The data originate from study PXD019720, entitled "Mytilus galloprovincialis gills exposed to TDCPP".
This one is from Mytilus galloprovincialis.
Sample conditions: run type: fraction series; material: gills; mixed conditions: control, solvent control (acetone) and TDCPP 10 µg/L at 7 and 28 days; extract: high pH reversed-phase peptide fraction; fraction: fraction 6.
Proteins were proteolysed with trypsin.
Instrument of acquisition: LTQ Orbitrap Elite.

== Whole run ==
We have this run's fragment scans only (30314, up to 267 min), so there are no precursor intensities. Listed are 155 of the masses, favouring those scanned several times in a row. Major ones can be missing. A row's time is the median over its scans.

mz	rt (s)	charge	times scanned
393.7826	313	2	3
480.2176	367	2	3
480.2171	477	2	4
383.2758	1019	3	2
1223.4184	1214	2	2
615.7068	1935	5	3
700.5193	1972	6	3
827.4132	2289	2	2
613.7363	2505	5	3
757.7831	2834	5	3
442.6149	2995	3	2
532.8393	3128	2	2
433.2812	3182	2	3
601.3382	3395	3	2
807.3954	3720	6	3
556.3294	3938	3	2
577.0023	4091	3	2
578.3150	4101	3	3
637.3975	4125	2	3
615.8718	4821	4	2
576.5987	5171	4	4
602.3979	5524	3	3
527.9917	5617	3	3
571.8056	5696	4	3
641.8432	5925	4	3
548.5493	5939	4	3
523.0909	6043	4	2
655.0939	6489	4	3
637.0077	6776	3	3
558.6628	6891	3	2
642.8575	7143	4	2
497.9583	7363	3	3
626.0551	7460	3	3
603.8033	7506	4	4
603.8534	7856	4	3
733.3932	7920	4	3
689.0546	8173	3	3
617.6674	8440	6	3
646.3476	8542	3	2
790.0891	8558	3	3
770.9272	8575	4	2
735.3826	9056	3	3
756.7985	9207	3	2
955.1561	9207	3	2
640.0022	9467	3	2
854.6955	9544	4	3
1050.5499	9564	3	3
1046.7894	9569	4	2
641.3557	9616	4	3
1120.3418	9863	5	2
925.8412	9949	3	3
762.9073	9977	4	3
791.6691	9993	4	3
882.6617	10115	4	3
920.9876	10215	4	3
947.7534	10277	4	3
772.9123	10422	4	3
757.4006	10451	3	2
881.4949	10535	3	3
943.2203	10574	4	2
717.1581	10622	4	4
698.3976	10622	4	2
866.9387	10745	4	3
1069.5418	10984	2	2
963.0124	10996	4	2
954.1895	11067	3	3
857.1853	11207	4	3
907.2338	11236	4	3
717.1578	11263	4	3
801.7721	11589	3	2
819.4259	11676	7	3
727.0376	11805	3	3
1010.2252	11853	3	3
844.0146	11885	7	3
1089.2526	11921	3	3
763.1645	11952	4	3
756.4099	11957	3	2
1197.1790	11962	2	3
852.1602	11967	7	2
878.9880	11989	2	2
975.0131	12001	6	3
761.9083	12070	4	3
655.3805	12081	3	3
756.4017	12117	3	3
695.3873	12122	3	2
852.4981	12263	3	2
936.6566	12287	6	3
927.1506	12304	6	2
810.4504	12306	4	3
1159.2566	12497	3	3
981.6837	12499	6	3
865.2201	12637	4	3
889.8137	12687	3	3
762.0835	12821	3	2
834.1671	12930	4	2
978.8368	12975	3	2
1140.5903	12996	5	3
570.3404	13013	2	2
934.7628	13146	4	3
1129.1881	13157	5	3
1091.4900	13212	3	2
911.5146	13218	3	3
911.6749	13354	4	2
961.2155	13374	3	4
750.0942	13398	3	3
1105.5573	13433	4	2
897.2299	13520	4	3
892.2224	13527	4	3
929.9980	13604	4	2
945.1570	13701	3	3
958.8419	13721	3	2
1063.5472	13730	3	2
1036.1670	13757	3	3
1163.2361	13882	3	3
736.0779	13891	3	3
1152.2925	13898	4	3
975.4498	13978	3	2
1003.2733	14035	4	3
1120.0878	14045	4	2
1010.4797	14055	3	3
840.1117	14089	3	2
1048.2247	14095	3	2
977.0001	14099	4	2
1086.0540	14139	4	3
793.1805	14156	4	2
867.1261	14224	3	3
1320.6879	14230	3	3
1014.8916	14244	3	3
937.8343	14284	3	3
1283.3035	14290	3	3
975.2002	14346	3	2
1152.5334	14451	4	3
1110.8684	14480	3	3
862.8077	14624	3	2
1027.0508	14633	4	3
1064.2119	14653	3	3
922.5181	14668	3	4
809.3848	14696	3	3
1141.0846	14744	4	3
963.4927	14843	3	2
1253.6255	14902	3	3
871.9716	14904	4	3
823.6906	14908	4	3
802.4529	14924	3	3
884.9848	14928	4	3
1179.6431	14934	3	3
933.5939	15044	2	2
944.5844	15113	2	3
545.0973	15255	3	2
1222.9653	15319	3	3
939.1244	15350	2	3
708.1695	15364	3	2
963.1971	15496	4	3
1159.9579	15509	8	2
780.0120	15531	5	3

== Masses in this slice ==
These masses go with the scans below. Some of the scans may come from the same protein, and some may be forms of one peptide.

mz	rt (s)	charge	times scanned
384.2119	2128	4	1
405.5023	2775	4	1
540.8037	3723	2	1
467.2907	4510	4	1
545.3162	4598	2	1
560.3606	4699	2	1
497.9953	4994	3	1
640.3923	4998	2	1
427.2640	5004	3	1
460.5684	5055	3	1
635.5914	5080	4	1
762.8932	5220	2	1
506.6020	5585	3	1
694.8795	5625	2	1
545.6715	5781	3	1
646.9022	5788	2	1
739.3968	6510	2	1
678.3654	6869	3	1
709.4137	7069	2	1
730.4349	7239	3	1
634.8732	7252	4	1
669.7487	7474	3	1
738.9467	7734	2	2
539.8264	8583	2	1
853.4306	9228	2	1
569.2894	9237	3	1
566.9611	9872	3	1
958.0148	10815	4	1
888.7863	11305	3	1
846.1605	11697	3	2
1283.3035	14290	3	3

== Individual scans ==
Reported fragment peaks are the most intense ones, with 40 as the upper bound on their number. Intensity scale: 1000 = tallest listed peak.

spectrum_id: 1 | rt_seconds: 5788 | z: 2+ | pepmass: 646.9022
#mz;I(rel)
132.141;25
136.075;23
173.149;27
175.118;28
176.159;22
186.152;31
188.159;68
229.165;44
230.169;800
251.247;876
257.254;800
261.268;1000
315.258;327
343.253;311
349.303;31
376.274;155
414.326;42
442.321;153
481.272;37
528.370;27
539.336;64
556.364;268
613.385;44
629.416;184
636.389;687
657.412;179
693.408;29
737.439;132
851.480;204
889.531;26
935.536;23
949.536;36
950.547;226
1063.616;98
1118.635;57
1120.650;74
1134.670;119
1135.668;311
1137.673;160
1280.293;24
Proposed peptide: [+229.1629]-IVNTPYK[+229.1629]
Conf.: high
From: Transmembrane 9 superfamily member (MGAL_10B019171, A0A8B6BSY8)
Matched peaks: 136.075 = imm. Y, 230.169 = cleaved tag, 315.258 = a1, 343.253 = b1, 376.274 = y1, 414.326 = a2, 442.321 = b2, 528.370 = a3, 539.336 = y2, 556.364 = b3, 629.416 = a4, 636.389 = y3, 657.412 = b4, 737.439 = y4, 851.480 = y5, 950.547 = y6

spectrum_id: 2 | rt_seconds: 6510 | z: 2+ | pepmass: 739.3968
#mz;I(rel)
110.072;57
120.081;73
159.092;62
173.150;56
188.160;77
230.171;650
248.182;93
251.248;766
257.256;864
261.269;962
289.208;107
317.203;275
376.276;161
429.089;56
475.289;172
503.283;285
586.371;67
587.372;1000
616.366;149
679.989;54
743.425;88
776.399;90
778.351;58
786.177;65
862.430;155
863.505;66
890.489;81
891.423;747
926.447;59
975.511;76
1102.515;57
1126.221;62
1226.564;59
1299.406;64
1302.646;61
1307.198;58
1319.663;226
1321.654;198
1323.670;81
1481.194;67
Proposed peptide: [+229.1629]-SWIC[+57.0215]DPNK[+229.1629]
Conf.: high
From: TPM domain-containing protein (MGAL_10B078423, A0A8B6H245)
Matched peaks: 159.092 = imm. W, 230.171 = cleaved tag, 289.208 = a1, 317.203 = b1, 376.276 = y1, 475.289 = a2, 503.283 = b2, 587.372 = y3, 616.366 = b3, 776.399 = b4, 862.430 = y5, 891.423 = b5, 975.511 = y6, 1102.515 = b7

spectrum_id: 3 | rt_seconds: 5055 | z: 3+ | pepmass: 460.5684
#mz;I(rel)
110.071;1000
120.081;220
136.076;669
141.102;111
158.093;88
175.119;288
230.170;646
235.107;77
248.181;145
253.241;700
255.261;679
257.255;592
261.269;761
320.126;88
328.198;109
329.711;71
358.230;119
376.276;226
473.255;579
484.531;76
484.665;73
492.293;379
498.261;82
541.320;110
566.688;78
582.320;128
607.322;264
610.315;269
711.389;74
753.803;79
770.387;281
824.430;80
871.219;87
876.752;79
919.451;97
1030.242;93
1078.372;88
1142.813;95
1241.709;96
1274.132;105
Proposed peptide: [+229.1629]-QDHYDFGLR
Conf.: high
From: Dynein heavy chain, axonemal (MGAL_10B088269, A0A8B6G7V9)
Matched peaks: 110.071 = imm. H, 120.081 = imm. F, 136.076 = imm. Y, 158.093 = y1-NH3, 175.119 = y1, 230.170 = cleaved tag, 320.126 = int. DFG, 328.198 = y3-NH3, 358.230 = b1, 473.255 = b2, 492.293 = y4, 582.320 = a3, 607.322 = y5, 610.315 = b3, 770.387 = y6

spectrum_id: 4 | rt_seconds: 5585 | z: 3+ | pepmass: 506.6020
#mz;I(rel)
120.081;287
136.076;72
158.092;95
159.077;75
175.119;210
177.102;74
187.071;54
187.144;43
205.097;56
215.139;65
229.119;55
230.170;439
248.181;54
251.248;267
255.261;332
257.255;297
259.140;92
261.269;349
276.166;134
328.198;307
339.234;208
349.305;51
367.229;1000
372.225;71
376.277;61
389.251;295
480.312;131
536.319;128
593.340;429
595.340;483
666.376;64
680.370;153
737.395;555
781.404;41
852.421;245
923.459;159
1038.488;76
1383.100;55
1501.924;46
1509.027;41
Proposed peptide: [+229.1629]-HLDADGSGFLTR
Conf.: high
From: Sulfhydryl light chain (MGAL_10B035165, A0A8B6BHU6)
Matched peaks: 120.081 = imm. F, 158.092 = y1-NH3, 159.077 = int. DA-CO, 175.119 = y1, 177.102 = int. GF-CO, 187.071 = int. DA, 187.144 = int. LT-CO, 205.097 = int. GF, 215.139 = int. LT, 229.119 = int. LD, 230.170 = cleaved tag, 259.140 = y2-NH3, 276.166 = y2, 339.234 = a1, 367.229 = b1, 372.225 = y3-NH3, 389.251 = y3, 480.312 = b2, 536.319 = y4, 593.340 = y5, 595.340 = b3, 666.376 = b4, 680.370 = y6, 737.395 = y7, 781.404 = b5, 852.421 = y8, 923.459 = y9, 1038.488 = y10

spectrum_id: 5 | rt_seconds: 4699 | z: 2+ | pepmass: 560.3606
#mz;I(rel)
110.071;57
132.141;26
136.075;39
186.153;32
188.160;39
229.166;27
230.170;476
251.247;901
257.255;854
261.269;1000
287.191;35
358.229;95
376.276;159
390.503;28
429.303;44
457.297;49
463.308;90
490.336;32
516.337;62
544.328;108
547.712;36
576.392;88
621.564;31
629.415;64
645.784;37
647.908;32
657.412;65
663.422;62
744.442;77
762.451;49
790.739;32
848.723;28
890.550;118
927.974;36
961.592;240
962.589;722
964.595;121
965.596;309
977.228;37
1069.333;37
Proposed peptide: [+229.1629]-GAVSLSK[+229.1629]
Conf.: fairly high
From: Collagen type IV alpha-3-binding protein (MGAL_10B081543, A0A8B6HS35)
Matched peaks: 230.170 = cleaved tag, 287.191 = b1, 358.229 = b2, 376.276 = y1, 429.303 = a3, 457.297 = b3, 463.308 = y2, 516.337 = a4, 544.328 = b4, 576.392 = y3, 629.415 = a5, 657.412 = b5, 663.422 = y4, 744.442 = b6

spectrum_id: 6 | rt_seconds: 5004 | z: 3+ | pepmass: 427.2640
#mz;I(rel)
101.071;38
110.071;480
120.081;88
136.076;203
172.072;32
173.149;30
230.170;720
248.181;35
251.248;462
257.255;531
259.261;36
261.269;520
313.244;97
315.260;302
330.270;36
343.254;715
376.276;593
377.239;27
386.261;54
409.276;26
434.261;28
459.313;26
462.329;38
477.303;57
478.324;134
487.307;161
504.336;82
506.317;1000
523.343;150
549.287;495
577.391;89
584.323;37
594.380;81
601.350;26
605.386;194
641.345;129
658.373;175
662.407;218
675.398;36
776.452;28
Proposed peptide: [+229.1629]-IYVGNQK[+229.1629]
Conf.: high
From: protein-glutamine gamma-glutamyltransferase (MGAL_10B019005, A0A8B6HHP6)
Matched peaks: 101.071 = imm. Q, 136.076 = imm. Y, 172.072 = int. GN, 230.170 = cleaved tag, 315.260 = a1, 343.254 = b1, 376.276 = y1, 478.324 = a2, 487.307 = y2-NH3, 504.336 = y2, 506.317 = b2, 577.391 = a3, 601.350 = y3-NH3, 605.386 = b3, 658.373 = y4-NH3, 662.407 = b4, 675.398 = y4, 776.452 = b5

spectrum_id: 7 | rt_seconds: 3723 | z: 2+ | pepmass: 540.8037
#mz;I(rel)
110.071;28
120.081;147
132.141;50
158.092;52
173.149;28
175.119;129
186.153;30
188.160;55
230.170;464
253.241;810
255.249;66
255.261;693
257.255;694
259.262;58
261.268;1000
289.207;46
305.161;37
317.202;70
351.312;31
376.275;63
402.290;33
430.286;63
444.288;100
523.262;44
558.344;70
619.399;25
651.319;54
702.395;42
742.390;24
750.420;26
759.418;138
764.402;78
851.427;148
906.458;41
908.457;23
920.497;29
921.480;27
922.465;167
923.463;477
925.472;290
Proposed peptide: [+229.1629]-SIQSGGFR
Conf.: high
From: Uncharacterized protein (MGAL_10B038214, A0A8B6CNY4)
Matched peaks: 120.081 = imm. F, 158.092 = y1-NH3, 175.119 = y1, 230.170 = cleaved tag, 289.207 = a1, 305.161 = y2-NH3, 317.202 = b1, 402.290 = a2, 430.286 = b2, 523.262 = y5, 558.344 = b3, 651.319 = y6, 702.395 = b5, 742.390 = b6-NH3, 759.418 = b6, 764.402 = y7

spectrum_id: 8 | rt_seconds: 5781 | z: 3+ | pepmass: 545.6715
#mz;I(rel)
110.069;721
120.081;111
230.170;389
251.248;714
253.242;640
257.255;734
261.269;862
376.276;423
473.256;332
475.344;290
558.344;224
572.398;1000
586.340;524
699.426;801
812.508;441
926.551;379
Proposed peptide: [+229.1629]-ENILLNHPVK[+229.1629]
Conf.: high
From: Spermine oxidase (MGAL_10B088894, A0A8B6DET1)
Matched peaks: 110.069 = imm. H, 230.170 = cleaved tag, 376.276 = y1, 473.256 = b2, 475.344 = y2, 558.344 = a3, 572.398 = y3, 586.340 = b3, 699.426 = b4, 812.508 = b5, 926.551 = b6

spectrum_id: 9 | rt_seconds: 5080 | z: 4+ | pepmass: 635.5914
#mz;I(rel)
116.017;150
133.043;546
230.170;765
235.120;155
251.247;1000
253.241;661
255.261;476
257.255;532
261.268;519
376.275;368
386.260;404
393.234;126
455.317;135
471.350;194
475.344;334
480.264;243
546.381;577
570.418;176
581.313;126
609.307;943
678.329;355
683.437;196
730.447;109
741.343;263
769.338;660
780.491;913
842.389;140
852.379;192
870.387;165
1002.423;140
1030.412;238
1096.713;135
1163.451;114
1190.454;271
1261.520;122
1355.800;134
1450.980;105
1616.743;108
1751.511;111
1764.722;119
Proposed peptide: [+229.1629]-YSEC[+57.0215]TC[+57.0215]C[+57.0215]VIK[+229.1629]PHAVK[+229.1629]
Conf.: high
From: Nucleoside-diphosphate kinase (MGAL_10B068071, A0A8B6C6M3)
Matched peaks: 133.043 = imm. C(cam), 230.170 = cleaved tag, 235.120 = int. PH, 376.275 = y1, 393.234 = b1, 455.317 = int. K[+229.1629]P, 471.350 = int. IK[+229.1629], 475.344 = y2, 480.264 = b2, 546.381 = y3, 570.418 = int. VIK[+229.1629], 581.313 = a3, 609.307 = b3, 683.437 = y4, 730.447 = int. C[+57.0215]VIK[+229.1629], 741.343 = a4, 769.338 = b4, 780.491 = y5, 842.389 = a5, 852.379 = b5-H2O, 870.387 = b5, 1002.423 = a6, 1030.412 = b6, 1190.454 = b7

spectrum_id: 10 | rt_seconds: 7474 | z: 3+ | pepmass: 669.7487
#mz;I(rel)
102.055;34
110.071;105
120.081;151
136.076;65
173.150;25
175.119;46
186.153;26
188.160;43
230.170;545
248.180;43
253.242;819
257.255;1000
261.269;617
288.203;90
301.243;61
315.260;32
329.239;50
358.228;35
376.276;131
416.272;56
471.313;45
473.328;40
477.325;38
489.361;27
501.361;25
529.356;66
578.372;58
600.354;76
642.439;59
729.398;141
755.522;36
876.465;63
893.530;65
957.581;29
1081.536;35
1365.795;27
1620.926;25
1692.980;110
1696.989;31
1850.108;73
Proposed peptide: [+229.1629]-VSLILSDK[+229.1629]DTTK[+229.1629]
Conf.: fairly high
From: a variant or close relative of protein-glutamine gamma-glutamyltransferase (MGAL_10B019005, A0A8B6HHP6)
Matched peaks: 230.170 = cleaved tag, 301.243 = a1, 329.239 = b1, 376.276 = y1, 416.272 = b2, 477.325 = y2, 501.361 = a3, 529.356 = b3, 578.372 = y3, 642.439 = b4, 755.522 = b5, 957.581 = b7, 1365.795 = y8

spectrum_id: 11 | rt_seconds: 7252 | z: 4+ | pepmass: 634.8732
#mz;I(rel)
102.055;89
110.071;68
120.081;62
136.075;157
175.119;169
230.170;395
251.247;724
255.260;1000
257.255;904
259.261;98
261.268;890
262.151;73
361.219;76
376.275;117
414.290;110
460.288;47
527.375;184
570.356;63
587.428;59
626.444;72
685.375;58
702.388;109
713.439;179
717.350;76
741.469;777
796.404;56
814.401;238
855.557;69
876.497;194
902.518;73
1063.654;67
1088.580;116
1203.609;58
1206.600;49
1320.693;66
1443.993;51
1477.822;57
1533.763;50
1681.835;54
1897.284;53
Proposed peptide: [+229.1629]-K[+229.1629]IFSEIDADK[+229.1629]NQVVSR
Conf.: fairly high
From: Sulfhydryl light chain (MGAL_10B035165, A0A8B6BHU6)
Matched peaks: 102.055 = imm. E, 120.081 = imm. F, 175.119 = y1, 230.170 = cleaved tag, 262.151 = y2, 361.219 = y3, 460.288 = y4, 587.428 = b1, 702.388 = y6, 1063.654 = b5, 1477.822 = b9

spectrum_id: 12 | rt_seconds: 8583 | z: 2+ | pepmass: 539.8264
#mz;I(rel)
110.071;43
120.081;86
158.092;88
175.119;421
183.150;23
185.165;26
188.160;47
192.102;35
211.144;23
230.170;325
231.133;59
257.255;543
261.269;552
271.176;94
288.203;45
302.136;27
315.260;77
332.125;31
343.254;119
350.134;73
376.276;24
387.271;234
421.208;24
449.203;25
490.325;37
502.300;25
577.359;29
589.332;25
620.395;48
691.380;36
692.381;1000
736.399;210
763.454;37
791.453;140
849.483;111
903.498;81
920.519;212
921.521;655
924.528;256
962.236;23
Proposed peptide: [+229.1629]-LFSDVLR
Conf.: high
From: protein-glutamine gamma-glutamyltransferase (MGAL_10B019005, A0A8B6HHP6)
Matched peaks: 120.081 = imm. F, 158.092 = y1-NH3, 175.119 = y1, 230.170 = cleaved tag, 271.176 = y2-NH3, 288.203 = y2, 302.136 = int. SDV, 315.260 = a1, 332.125 = int. FSD-H2O, 343.254 = b1, 350.134 = int. FSD, 387.271 = y3, 449.203 = int. FSDV, 490.325 = b2, 502.300 = y4, 577.359 = b3, 589.332 = y5, 692.381 = b4, 736.399 = y6, 763.454 = a5, 791.453 = b5

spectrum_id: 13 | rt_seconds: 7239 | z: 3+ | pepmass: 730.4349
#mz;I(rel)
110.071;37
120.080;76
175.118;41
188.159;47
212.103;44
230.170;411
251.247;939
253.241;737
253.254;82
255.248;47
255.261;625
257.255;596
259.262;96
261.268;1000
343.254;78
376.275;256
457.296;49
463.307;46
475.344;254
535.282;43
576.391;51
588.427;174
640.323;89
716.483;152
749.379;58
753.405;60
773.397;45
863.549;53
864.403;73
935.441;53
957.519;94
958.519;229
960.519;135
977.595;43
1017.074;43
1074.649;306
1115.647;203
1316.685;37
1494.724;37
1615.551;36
Proposed peptide: [+229.1629]-LNK[+229.1629]EGDPNFQIVK[+229.1629]
Conf.: high
From: Dynein heavy chain, axonemal (MGAL_10B088269, A0A8B6G7V9)
Matched peaks: 120.080 = imm. F, 230.170 = cleaved tag, 343.254 = b1, 376.275 = y1, 457.296 = b2, 475.344 = y2, 588.427 = y3, 716.483 = y4, 863.549 = y5, 977.595 = y6, 1074.649 = y7, 1115.647 = b6
Probable co-eluting peptide: [+229.1629]-DHASIQINFADVDTTTGR (3+), giving 175.118 = y1, 535.282 = y5, 640.323 = b4, 749.379 = y7, 753.405 = b5, 864.403 = y8, 935.441 = y9

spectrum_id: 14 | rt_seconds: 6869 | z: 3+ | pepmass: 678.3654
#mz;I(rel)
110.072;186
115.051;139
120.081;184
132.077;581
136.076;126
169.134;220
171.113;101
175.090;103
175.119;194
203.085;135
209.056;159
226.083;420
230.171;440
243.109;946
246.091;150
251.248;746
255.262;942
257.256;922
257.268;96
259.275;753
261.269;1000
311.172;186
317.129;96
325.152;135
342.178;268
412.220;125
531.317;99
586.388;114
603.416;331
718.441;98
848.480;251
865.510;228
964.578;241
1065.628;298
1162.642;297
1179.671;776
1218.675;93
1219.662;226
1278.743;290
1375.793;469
Proposed peptide: NQVAMNPVNTVFDAK[+229.1629]R
Conf.: high
From: Heat shock 70kDa protein 1/8 (MGAL_10B072421, A0A8B6E734)
Matched peaks: 120.081 = imm. F, 171.113 = int. VA, 175.090 = int. AM-CO, 175.119 = y1, 203.085 = int. AM, 226.083 = b2-NH3, 230.171 = cleaved tag, 243.109 = b2, 246.091 = int. MN, 311.172 = int. NPV, 317.129 = int. AMN, 325.152 = b3-NH3, 342.178 = b3, 412.220 = int. PVNT, 586.388 = y3-NH3, 603.416 = y3, 718.441 = y4, 848.480 = y5-NH3, 865.510 = y5, 964.578 = y6, 1065.628 = y7, 1162.642 = y8-NH3, 1179.671 = y8, 1278.743 = y9, 1375.793 = y10

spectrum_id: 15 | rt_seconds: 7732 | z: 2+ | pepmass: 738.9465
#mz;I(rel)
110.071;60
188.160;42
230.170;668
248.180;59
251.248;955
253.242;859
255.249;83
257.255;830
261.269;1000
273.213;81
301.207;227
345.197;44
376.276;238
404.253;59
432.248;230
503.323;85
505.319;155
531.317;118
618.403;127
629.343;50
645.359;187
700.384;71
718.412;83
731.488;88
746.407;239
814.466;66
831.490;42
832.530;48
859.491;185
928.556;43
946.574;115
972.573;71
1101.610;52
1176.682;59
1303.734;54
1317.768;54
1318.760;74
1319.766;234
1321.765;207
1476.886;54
Proposed peptide: [+229.1629]-AMVNTLIEK[+229.1629]
Conf.: high
From: Dynein heavy chain, axonemal (MGAL_10B088269, A0A8B6G7V9)
Matched peaks: 230.170 = cleaved tag, 273.213 = a1, 301.207 = b1, 376.276 = y1, 404.253 = a2, 432.248 = b2, 503.323 = a3, 505.319 = y2, 531.317 = b3, 618.403 = y3, 645.359 = b4, 718.412 = a5, 731.488 = y4, 746.407 = b5, 831.490 = a6, 832.530 = y5, 859.491 = b6, 946.574 = y6, 972.573 = b7, 1101.610 = b8, 1176.682 = y8, 1476.886 = parent

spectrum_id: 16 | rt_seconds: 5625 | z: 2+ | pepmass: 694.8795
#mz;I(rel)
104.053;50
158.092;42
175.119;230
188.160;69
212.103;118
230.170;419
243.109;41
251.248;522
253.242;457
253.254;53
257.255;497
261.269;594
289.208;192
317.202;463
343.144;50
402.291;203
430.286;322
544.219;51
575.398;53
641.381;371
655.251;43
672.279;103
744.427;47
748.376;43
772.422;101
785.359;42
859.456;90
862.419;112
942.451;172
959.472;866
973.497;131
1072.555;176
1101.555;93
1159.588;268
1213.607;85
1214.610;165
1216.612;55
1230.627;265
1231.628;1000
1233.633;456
Proposed peptide: [+229.1629]-SLPNMSNQIR
Conf.: high
From: Uncharacterized protein (MGAL_10B063965, A0A8B6E9W8)
Matched peaks: 104.053 = imm. M, 158.092 = y1-NH3, 175.119 = y1, 212.103 = int. PN, 230.170 = cleaved tag, 243.109 = int. NQ, 289.208 = a1, 317.202 = b1, 343.144 = int. PNM, 402.291 = a2, 430.286 = b2, 544.219 = int. PNMSN, 641.381 = b4, 672.279 = int. PNMSNQ, 744.427 = a5, 748.376 = y6, 772.422 = b5, 859.456 = b6, 862.419 = y7, 942.451 = y8-NH3, 959.472 = y8, 973.497 = b7, 1072.555 = y9, 1101.555 = b8

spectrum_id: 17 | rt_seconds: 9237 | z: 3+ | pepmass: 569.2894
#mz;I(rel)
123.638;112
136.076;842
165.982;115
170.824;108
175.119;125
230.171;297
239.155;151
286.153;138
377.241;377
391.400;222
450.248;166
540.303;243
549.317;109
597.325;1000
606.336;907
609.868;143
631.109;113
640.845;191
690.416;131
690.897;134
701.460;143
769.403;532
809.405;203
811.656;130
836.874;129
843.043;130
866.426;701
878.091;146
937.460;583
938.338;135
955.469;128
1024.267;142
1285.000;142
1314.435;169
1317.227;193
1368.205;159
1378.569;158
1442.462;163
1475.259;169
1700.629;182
Proposed peptide: [+229.1629]-FYGPDGAYGVFAGR
Conf.: high
From: Membrane-associated progesterone receptor component (MGAL_10B000244, A0A8B6CVA6)
Matched peaks: 136.076 = imm. Y, 175.119 = y1, 230.171 = cleaved tag, 286.153 = y3-NH3, 377.241 = b1, 450.248 = y4, 540.303 = b2, 549.317 = y5, 597.325 = b3, 606.336 = y6, 769.403 = y7, 809.405 = b5, 866.426 = b6, 937.460 = b7

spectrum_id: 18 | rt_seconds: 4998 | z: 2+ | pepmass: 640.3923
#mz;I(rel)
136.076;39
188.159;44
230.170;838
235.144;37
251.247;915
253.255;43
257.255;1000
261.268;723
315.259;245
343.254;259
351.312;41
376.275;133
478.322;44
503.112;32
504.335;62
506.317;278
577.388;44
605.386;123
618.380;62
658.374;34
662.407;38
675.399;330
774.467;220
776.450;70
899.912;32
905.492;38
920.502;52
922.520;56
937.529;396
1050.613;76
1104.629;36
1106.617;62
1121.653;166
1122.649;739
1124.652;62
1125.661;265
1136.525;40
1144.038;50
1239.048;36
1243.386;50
Same neutral mass as scan 6, in a different charge state and at about the same time. Shared peaks include scan 6's b1, b2, b3, b4, b5, y1, y2 and y4.
Proposed peptide: [+229.1629]-IYVGNQK[+229.1629]
Conf.: high
From: protein-glutamine gamma-glutamyltransferase (MGAL_10B019005, A0A8B6HHP6)
Matched peaks: 136.076 = imm. Y, 230.170 = cleaved tag, 315.259 = a1, 343.254 = b1, 376.275 = y1, 478.322 = a2, 504.335 = y2, 506.317 = b2, 577.388 = a3, 605.386 = b3, 618.380 = y3, 658.374 = y4-NH3, 662.407 = b4, 675.399 = y4, 774.467 = y5, 776.450 = b5, 920.502 = y6-NH3, 937.529 = y6

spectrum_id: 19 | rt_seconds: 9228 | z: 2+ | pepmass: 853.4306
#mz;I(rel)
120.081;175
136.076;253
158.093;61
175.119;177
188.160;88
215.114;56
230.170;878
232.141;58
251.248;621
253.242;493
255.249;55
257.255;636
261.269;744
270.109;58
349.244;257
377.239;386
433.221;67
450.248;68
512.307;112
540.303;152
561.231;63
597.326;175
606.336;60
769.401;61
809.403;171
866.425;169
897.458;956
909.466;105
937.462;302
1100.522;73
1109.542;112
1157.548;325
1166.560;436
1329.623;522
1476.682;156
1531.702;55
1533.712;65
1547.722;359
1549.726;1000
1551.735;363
The same neutral mass as scan 17, in a different charge state and at about the same time. The peaks in common include that scan's b3, b5, b6, b7, y1, y4, y6 and y7.
Proposed peptide: [+229.1629]-FYGPDGAYGVFAGR
Conf.: high
From: Membrane-associated progesterone receptor component (MGAL_10B000244, A0A8B6CVA6)
Matched peaks: 120.081 = imm. F, 136.076 = imm. Y, 158.093 = y1-NH3, 175.119 = y1, 215.114 = y2-NH3, 230.170 = cleaved tag, 232.141 = y2, 270.109 = int. GPD, 349.244 = a1, 377.239 = b1, 433.221 = y4-NH3, 450.248 = y4, 512.307 = a2, 540.303 = b2, 561.231 = int. PDGAYG, 597.326 = b3, 606.336 = y6, 769.401 = y7, 809.403 = b5, 866.425 = b6, 897.458 = y9, 909.466 = a7, 937.462 = b7, 1100.522 = b8, 1109.542 = y11, 1157.548 = b9, 1166.560 = y12, 1329.623 = y13

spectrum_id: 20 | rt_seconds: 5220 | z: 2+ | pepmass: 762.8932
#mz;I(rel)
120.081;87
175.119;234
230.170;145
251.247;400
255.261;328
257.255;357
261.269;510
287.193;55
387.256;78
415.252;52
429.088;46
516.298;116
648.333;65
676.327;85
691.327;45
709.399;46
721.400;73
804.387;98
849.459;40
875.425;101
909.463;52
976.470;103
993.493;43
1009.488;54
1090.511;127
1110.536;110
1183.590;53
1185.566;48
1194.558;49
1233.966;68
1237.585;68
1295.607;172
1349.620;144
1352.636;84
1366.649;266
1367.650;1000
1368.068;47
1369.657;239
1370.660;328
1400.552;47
Proposed peptide: [+229.1629]-GQTC[+57.0215]QATNFLR
Conf.: high
From: PAN2 (A0A126Q9B5)
Matched peaks: 120.081 = imm. F, 175.119 = y1, 230.170 = cleaved tag, 287.193 = b1, 387.256 = a2, 415.252 = b2, 516.298 = b3, 648.333 = a4, 676.327 = b4, 721.400 = y6, 804.387 = b5, 849.459 = y7, 875.425 = b6, 976.470 = b7, 1009.488 = y8, 1090.511 = b8, 1110.536 = y9, 1237.585 = b9

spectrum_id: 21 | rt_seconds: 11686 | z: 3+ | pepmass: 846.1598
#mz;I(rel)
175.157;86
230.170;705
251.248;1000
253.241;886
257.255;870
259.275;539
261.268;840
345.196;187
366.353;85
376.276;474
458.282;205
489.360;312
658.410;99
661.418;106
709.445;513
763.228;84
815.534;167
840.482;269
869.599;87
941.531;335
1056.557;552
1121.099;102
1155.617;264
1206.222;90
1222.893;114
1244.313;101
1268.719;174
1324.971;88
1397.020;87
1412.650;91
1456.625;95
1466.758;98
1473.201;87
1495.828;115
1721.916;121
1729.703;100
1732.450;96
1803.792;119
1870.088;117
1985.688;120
Proposed peptide: [+229.1629]-DLK[+229.1629]PENLLVDTMGYLK[+229.1629]
Conf.: high
From: cAMP-dependent protein kinase (MGAL_10B009927, A0A8B6GI48)
Matched peaks: 230.170 = cleaved tag, 345.196 = b1, 376.276 = y1, 458.282 = b2, 489.360 = y2, 709.445 = y4, 815.534 = b3, 840.482 = y5, 941.531 = y6, 1056.557 = y7, 1155.617 = y8, 1268.719 = y9, 1495.828 = y11, 1721.916 = y13

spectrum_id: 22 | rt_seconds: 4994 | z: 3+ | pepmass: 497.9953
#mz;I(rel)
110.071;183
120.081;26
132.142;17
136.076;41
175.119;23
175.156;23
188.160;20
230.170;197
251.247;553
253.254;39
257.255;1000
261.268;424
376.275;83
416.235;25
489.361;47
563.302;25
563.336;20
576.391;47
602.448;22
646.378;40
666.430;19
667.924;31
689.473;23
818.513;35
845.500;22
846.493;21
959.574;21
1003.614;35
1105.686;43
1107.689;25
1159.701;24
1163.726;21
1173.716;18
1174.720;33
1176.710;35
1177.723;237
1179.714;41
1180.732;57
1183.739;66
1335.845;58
Proposed peptide: [+229.1629]-SK[+229.1629]ELSLK[+229.1629]
Conf.: fairly high
From: a variant or close relative of protein-glutamine gamma-glutamyltransferase (MGAL_10B019005, A0A8B6HHP6)
Matched peaks: 230.170 = cleaved tag, 376.275 = y1, 489.361 = y2, 576.391 = y3, 689.473 = y4, 818.513 = y5, 1003.614 = b5

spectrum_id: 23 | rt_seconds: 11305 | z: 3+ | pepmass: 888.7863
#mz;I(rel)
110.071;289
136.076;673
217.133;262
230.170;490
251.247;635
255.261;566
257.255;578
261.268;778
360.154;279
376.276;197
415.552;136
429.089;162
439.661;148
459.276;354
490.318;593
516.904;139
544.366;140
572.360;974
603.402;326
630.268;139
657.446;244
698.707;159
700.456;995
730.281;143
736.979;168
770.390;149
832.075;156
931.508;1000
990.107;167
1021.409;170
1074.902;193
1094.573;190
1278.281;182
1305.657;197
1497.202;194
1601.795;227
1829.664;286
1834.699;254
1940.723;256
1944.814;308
Proposed peptide: [+229.1629]-TQLPFDYYSSPFC[+57.0215]EPIGGK[+229.1629]
Conf.: fairly high
From: Transmembrane 9 superfamily member (MGAL_10B019171, A0A8B6BSY8)
Matched peaks: 136.076 = imm. Y, 230.170 = cleaved tag, 360.154 = int. PFD, 376.276 = y1, 459.276 = b2, 490.318 = y3, 544.366 = a3, 572.360 = b3, 603.402 = y4, 700.456 = y5, 931.508 = b6, 1094.573 = b7

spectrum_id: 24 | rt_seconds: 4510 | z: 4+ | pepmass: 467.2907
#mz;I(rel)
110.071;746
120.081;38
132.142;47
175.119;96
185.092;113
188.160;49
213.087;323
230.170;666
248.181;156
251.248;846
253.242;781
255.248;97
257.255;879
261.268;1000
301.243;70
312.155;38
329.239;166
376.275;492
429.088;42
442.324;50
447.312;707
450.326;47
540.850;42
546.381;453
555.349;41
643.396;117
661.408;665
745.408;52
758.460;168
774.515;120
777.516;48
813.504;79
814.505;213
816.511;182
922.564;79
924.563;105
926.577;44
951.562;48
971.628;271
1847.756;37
Proposed peptide: [+229.1629]-VLGK[+229.1629]DHPDVAK[+229.1629]
Conf.: high
From: Kinesin light chain (MGAL_10B002451, A0A8B6HHH6)
Matched peaks: 110.071 = imm. H, 230.170 = cleaved tag, 301.243 = a1, 312.155 = int. PDV, 329.239 = b1, 376.275 = y1, 442.324 = b2, 447.312 = y2, 546.381 = y3, 643.396 = y4-H2O, 661.408 = y4, 758.460 = y5, 971.628 = b5

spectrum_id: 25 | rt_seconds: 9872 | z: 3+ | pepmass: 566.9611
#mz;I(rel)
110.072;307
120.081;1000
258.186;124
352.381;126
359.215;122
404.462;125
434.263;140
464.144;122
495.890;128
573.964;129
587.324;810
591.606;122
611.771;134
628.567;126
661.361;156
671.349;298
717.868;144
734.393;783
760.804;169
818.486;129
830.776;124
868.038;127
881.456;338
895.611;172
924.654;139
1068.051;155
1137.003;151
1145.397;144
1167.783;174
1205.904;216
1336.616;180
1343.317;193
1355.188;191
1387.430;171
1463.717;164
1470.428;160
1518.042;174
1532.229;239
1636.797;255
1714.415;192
Proposed peptide: [+229.1629]-EVEFFFPSTGPGR
Conf.: fairly high
From: Nucleoside-diphosphate kinase (MGAL_10B068071, A0A8B6C6M3)
Matched peaks: 120.081 = imm. F, 359.215 = b1, 587.324 = b3, 671.349 = y7, 734.393 = b4, 881.456 = b5

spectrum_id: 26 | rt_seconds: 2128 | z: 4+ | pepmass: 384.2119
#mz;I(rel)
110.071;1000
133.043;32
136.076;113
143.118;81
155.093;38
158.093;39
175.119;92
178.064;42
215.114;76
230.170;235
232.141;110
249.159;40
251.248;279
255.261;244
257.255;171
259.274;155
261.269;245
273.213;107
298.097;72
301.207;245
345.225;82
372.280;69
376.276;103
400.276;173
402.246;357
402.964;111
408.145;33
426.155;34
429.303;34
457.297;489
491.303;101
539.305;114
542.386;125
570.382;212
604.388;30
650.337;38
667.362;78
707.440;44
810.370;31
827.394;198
Proposed peptide: [+229.1629]-AVGIHC[+57.0215]QHGIGR
Conf.: high
From: Dual specificity protein phosphatase 23 (MGAL_10B032338, A0A8B6BZY5)
Matched peaks: 110.071 = imm. H, 133.043 = imm. C(cam), 158.093 = y1-NH3, 175.119 = y1, 215.114 = y2-NH3, 230.170 = cleaved tag, 232.141 = y2, 273.213 = a1, 298.097 = int. HC[+57.0215], 301.207 = b1, 345.225 = y3, 372.280 = a2, 400.276 = b2, 402.246 = y4, 426.155 = int. HC[+57.0215]Q, 429.303 = a3, 457.297 = b3, 539.305 = y5, 542.386 = a4, 570.382 = b4, 650.337 = y6-NH3, 667.362 = y6, 707.440 = b5, 810.370 = y7-NH3, 827.394 = y7

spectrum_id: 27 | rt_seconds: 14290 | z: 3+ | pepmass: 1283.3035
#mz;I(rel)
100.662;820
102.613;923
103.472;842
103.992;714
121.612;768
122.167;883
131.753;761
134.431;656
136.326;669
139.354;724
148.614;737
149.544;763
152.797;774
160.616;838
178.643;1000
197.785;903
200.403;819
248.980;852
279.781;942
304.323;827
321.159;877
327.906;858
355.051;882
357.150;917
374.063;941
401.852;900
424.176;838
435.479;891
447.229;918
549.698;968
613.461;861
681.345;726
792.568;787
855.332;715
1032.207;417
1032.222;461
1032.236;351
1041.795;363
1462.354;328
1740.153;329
Proposed peptide: none found

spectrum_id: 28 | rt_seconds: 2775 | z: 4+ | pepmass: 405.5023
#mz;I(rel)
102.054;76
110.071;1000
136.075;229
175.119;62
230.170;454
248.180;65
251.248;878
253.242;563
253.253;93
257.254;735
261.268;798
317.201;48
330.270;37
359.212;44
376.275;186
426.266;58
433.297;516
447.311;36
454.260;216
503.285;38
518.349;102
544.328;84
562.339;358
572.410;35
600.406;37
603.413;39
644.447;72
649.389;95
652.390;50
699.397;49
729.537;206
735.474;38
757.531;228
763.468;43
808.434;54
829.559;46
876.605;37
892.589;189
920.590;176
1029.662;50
Proposed peptide: [+229.1629]-K[+229.1629]GIYHEGK[+229.1629]
Conf.: high
From: protein-glutamine gamma-glutamyltransferase (MGAL_10B019005, A0A8B6HHP6)
Matched peaks: 102.054 = imm. E, 110.071 = imm. H, 136.075 = imm. Y, 230.170 = cleaved tag, 376.275 = y1, 433.297 = y2, 544.328 = y3-H2O, 562.339 = y3, 644.447 = b2, 699.397 = y4, 729.537 = a3, 757.531 = b3, 920.590 = b4

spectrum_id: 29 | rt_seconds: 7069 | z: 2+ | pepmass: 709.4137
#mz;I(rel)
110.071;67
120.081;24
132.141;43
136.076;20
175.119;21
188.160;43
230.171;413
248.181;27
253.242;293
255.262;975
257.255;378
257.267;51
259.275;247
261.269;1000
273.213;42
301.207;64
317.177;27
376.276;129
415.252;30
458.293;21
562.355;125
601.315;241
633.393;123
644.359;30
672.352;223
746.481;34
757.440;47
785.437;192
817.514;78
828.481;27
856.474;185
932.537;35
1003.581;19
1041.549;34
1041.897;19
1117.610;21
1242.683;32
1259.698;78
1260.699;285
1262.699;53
Proposed peptide: [+229.1629]-ANADALAWK[+229.1629]
Conf.: high
From: Myosin heavy chain 6/7 (MGAL_10B042719, A0A8B6H7X6)
Matched peaks: 230.171 = cleaved tag, 273.213 = a1, 301.207 = b1, 376.276 = y1, 415.252 = b2, 458.293 = a3, 562.355 = y2, 601.315 = b4, 633.393 = y3, 644.359 = a5, 672.352 = b5, 746.481 = y4, 757.440 = a6, 785.437 = b6, 817.514 = y5, 828.481 = a7, 856.474 = b7, 932.537 = y6, 1003.581 = y7

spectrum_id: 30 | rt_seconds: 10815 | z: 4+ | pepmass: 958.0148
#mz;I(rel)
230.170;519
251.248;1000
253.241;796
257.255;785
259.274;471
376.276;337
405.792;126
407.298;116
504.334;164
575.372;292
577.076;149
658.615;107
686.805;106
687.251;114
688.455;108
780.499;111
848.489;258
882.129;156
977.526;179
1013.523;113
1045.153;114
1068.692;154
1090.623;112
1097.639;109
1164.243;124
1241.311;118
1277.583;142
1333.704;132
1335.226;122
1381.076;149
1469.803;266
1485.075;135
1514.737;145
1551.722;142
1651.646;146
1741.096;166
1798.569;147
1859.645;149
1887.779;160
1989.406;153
Proposed peptide: [+229.1629]-FFTK[+229.1629]DELEPC[+57.0215]K[+229.1629]DAINDQLEC[+57.0215]LAQK[+229.1629]
Conf.: fairly high
From: Uncharacterized protein (MGAL_10B063965, A0A8B6E9W8)
Matched peaks: 230.170 = cleaved tag, 376.276 = y1, 504.334 = y2, 575.372 = y3, 688.455 = y4, 848.489 = y5, 977.526 = y6, 1090.623 = y7, 1097.639 = b5, 1333.704 = y9

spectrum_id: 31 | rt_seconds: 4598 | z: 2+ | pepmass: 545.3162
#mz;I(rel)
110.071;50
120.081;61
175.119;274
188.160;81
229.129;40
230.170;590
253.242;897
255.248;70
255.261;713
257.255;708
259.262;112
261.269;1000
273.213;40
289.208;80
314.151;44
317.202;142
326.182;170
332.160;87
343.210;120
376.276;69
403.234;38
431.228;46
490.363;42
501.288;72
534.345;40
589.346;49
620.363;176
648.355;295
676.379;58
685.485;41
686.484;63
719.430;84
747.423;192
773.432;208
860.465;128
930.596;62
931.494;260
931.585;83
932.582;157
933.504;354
Proposed peptide: [+229.1629]-SPSFVPAR
Conf.: high
From: Uncharacterized protein (MGAL_10B003321, A0A8B6EQ58)
Matched peaks: 120.081 = imm. F, 175.119 = y1, 229.129 = y2-NH3, 230.170 = cleaved tag, 289.208 = a1, 314.151 = int. PSF-H2O, 317.202 = b1, 326.182 = y3-NH3, 332.160 = int. PSF, 343.210 = y3, 431.228 = int. PSFV, 501.288 = b3, 589.346 = y5, 620.363 = a4, 648.355 = b4, 676.379 = y6, 719.430 = a5, 747.423 = b5, 773.432 = y7

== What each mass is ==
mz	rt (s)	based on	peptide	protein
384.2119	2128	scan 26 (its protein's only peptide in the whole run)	[+229.1629]-AVGIHC[+57.0215]QHGIGR	Dual specificity protein phosphatase 23 (A0A8B6BZY5) (rests on one peptide)
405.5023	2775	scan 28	[+229.1629]-K[+229.1629]GIYHEGK[+229.1629]	protein-glutamine gamma-glutamyltransferase (A0A8B6HHP6)
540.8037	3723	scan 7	[+229.1629]-SIQSGGFR	Uncharacterized protein (A0A8B6CNY4)
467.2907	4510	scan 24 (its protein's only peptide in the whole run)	[+229.1629]-VLGK[+229.1629]DHPDVAK[+229.1629]	Kinesin light chain (A0A8B6HHH6) (rests on one peptide)
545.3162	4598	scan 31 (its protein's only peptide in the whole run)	[+229.1629]-SPSFVPAR	Uncharacterized protein (A0A8B6EQ58) (rests on one peptide)
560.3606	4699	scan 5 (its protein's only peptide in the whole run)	[+229.1629]-GAVSLSK[+229.1629]	Collagen type IV alpha-3-binding protein (A0A8B6HS35) (rests on one peptide)
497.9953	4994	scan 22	[+229.1629]-SK[+229.1629]ELSLK[+229.1629]	a variant or close relative of protein-glutamine gamma-glutamyltransferase (A0A8B6HHP6)
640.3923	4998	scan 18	[+229.1629]-IYVGNQK[+229.1629]	protein-glutamine gamma-glutamyltransferase (A0A8B6HHP6)
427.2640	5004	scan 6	[+229.1629]-IYVGNQK[+229.1629]	protein-glutamine gamma-glutamyltransferase (A0A8B6HHP6)
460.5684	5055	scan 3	[+229.1629]-QDHYDFGLR	Dynein heavy chain, axonemal (A0A8B6G7V9)
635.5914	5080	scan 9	[+229.1629]-YSEC[+57.0215]TC[+57.0215]C[+57.0215]VIK[+229.1629]PHAVK[+229.1629]	Nucleoside-diphosphate kinase (A0A8B6C6M3)
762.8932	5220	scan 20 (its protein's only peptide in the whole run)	[+229.1629]-GQTC[+57.0215]QATNFLR	PAN2 (A0A126Q9B5) (rests on one peptide)
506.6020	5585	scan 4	[+229.1629]-HLDADGSGFLTR	Sulfhydryl light chain (A0A8B6BHU6)
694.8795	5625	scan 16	[+229.1629]-SLPNMSNQIR	Uncharacterized protein (A0A8B6E9W8)
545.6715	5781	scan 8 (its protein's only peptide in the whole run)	[+229.1629]-ENILLNHPVK[+229.1629]	Spermine oxidase (A0A8B6DET1) (rests on one peptide)
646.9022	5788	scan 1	[+229.1629]-IVNTPYK[+229.1629]	Transmembrane 9 superfamily member (A0A8B6BSY8)
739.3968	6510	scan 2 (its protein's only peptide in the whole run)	[+229.1629]-SWIC[+57.0215]DPNK[+229.1629]	TPM domain-containing protein (A0A8B6H245) (rests on one peptide)
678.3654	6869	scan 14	NQVAMNPVNTVFDAK[+229.1629]R	Heat shock 70kDa protein 1/8 (A0A8B6E734)
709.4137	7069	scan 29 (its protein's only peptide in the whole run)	[+229.1629]-ANADALAWK[+229.1629]	Myosin heavy chain 6/7 (A0A8B6H7X6) (rests on one peptide)
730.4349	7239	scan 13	[+229.1629]-LNK[+229.1629]EGDPNFQIVK[+229.1629]	Dynein heavy chain, axonemal (A0A8B6G7V9)
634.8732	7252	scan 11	[+229.1629]-K[+229.1629]IFSEIDADK[+229.1629]NQVVSR	Sulfhydryl light chain (A0A8B6BHU6)
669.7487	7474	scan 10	[+229.1629]-VSLILSDK[+229.1629]DTTK[+229.1629]	a variant or close relative of protein-glutamine gamma-glutamyltransferase (A0A8B6HHP6)
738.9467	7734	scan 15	[+229.1629]-AMVNTLIEK[+229.1629]	Dynein heavy chain, axonemal (A0A8B6G7V9)
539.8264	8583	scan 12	[+229.1629]-LFSDVLR	protein-glutamine gamma-glutamyltransferase (A0A8B6HHP6)
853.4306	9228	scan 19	[+229.1629]-FYGPDGAYGVFAGR	Membrane-associated progesterone receptor component (A0A8B6CVA6)
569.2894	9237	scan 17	[+229.1629]-FYGPDGAYGVFAGR	Membrane-associated progesterone receptor component (A0A8B6CVA6)
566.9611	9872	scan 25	[+229.1629]-EVEFFFPSTGPGR	Nucleoside-diphosphate kinase (A0A8B6C6M3)
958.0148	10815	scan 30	[+229.1629]-FFTK[+229.1629]DELEPC[+57.0215]K[+229.1629]DAINDQLEC[+57.0215]LAQK[+229.1629]	Uncharacterized protein (A0A8B6E9W8)
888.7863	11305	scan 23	[+229.1629]-TQLPFDYYSSPFC[+57.0215]EPIGGK[+229.1629]	Transmembrane 9 superfamily member (A0A8B6BSY8)
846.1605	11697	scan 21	[+229.1629]-DLK[+229.1629]PENLLVDTMGYLK[+229.1629]	cAMP-dependent protein kinase (A0A8B6GI48)
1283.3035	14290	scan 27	unassigned	-

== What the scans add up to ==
- Scans 1 and 23: 2 peptides of Transmembrane 9 superfamily member (MGAL_10B019171, A0A8B6BSY8). These scans cover residues 50-68 and 84-90 of its 620 residues.
- Scans 3, 13 and 15: 3 peptides of Dynein heavy chain, axonemal (MGAL_10B088269, A0A8B6G7V9). These scans cover residues 291-299, 645-653 and 779-791 of its 1805 residues.
- Scans 4 and 11: 2 peptides of Sulfhydryl light chain (MGAL_10B035165, A0A8B6BHU6). These scans cover residues 53-68 and 94-105 of its 223 residues.
- Scans 6, 10, 12, 18, 22 and 28: 5 peptides of protein-glutamine gamma-glutamyltransferase (MGAL_10B019005, A0A8B6HHP6) or of its close relatives.
- Scans 9 and 25: 2 peptides of Nucleoside-diphosphate kinase (MGAL_10B068071, A0A8B6C6M3). These scans cover residues 218-230 and 236-250 of its 378 residues.
- Scans 16 and 30: 2 peptides of Uncharacterized protein (MGAL_10B063965, A0A8B6E9W8). These scans cover residues 53-76 and 261-270 of its 373 residues.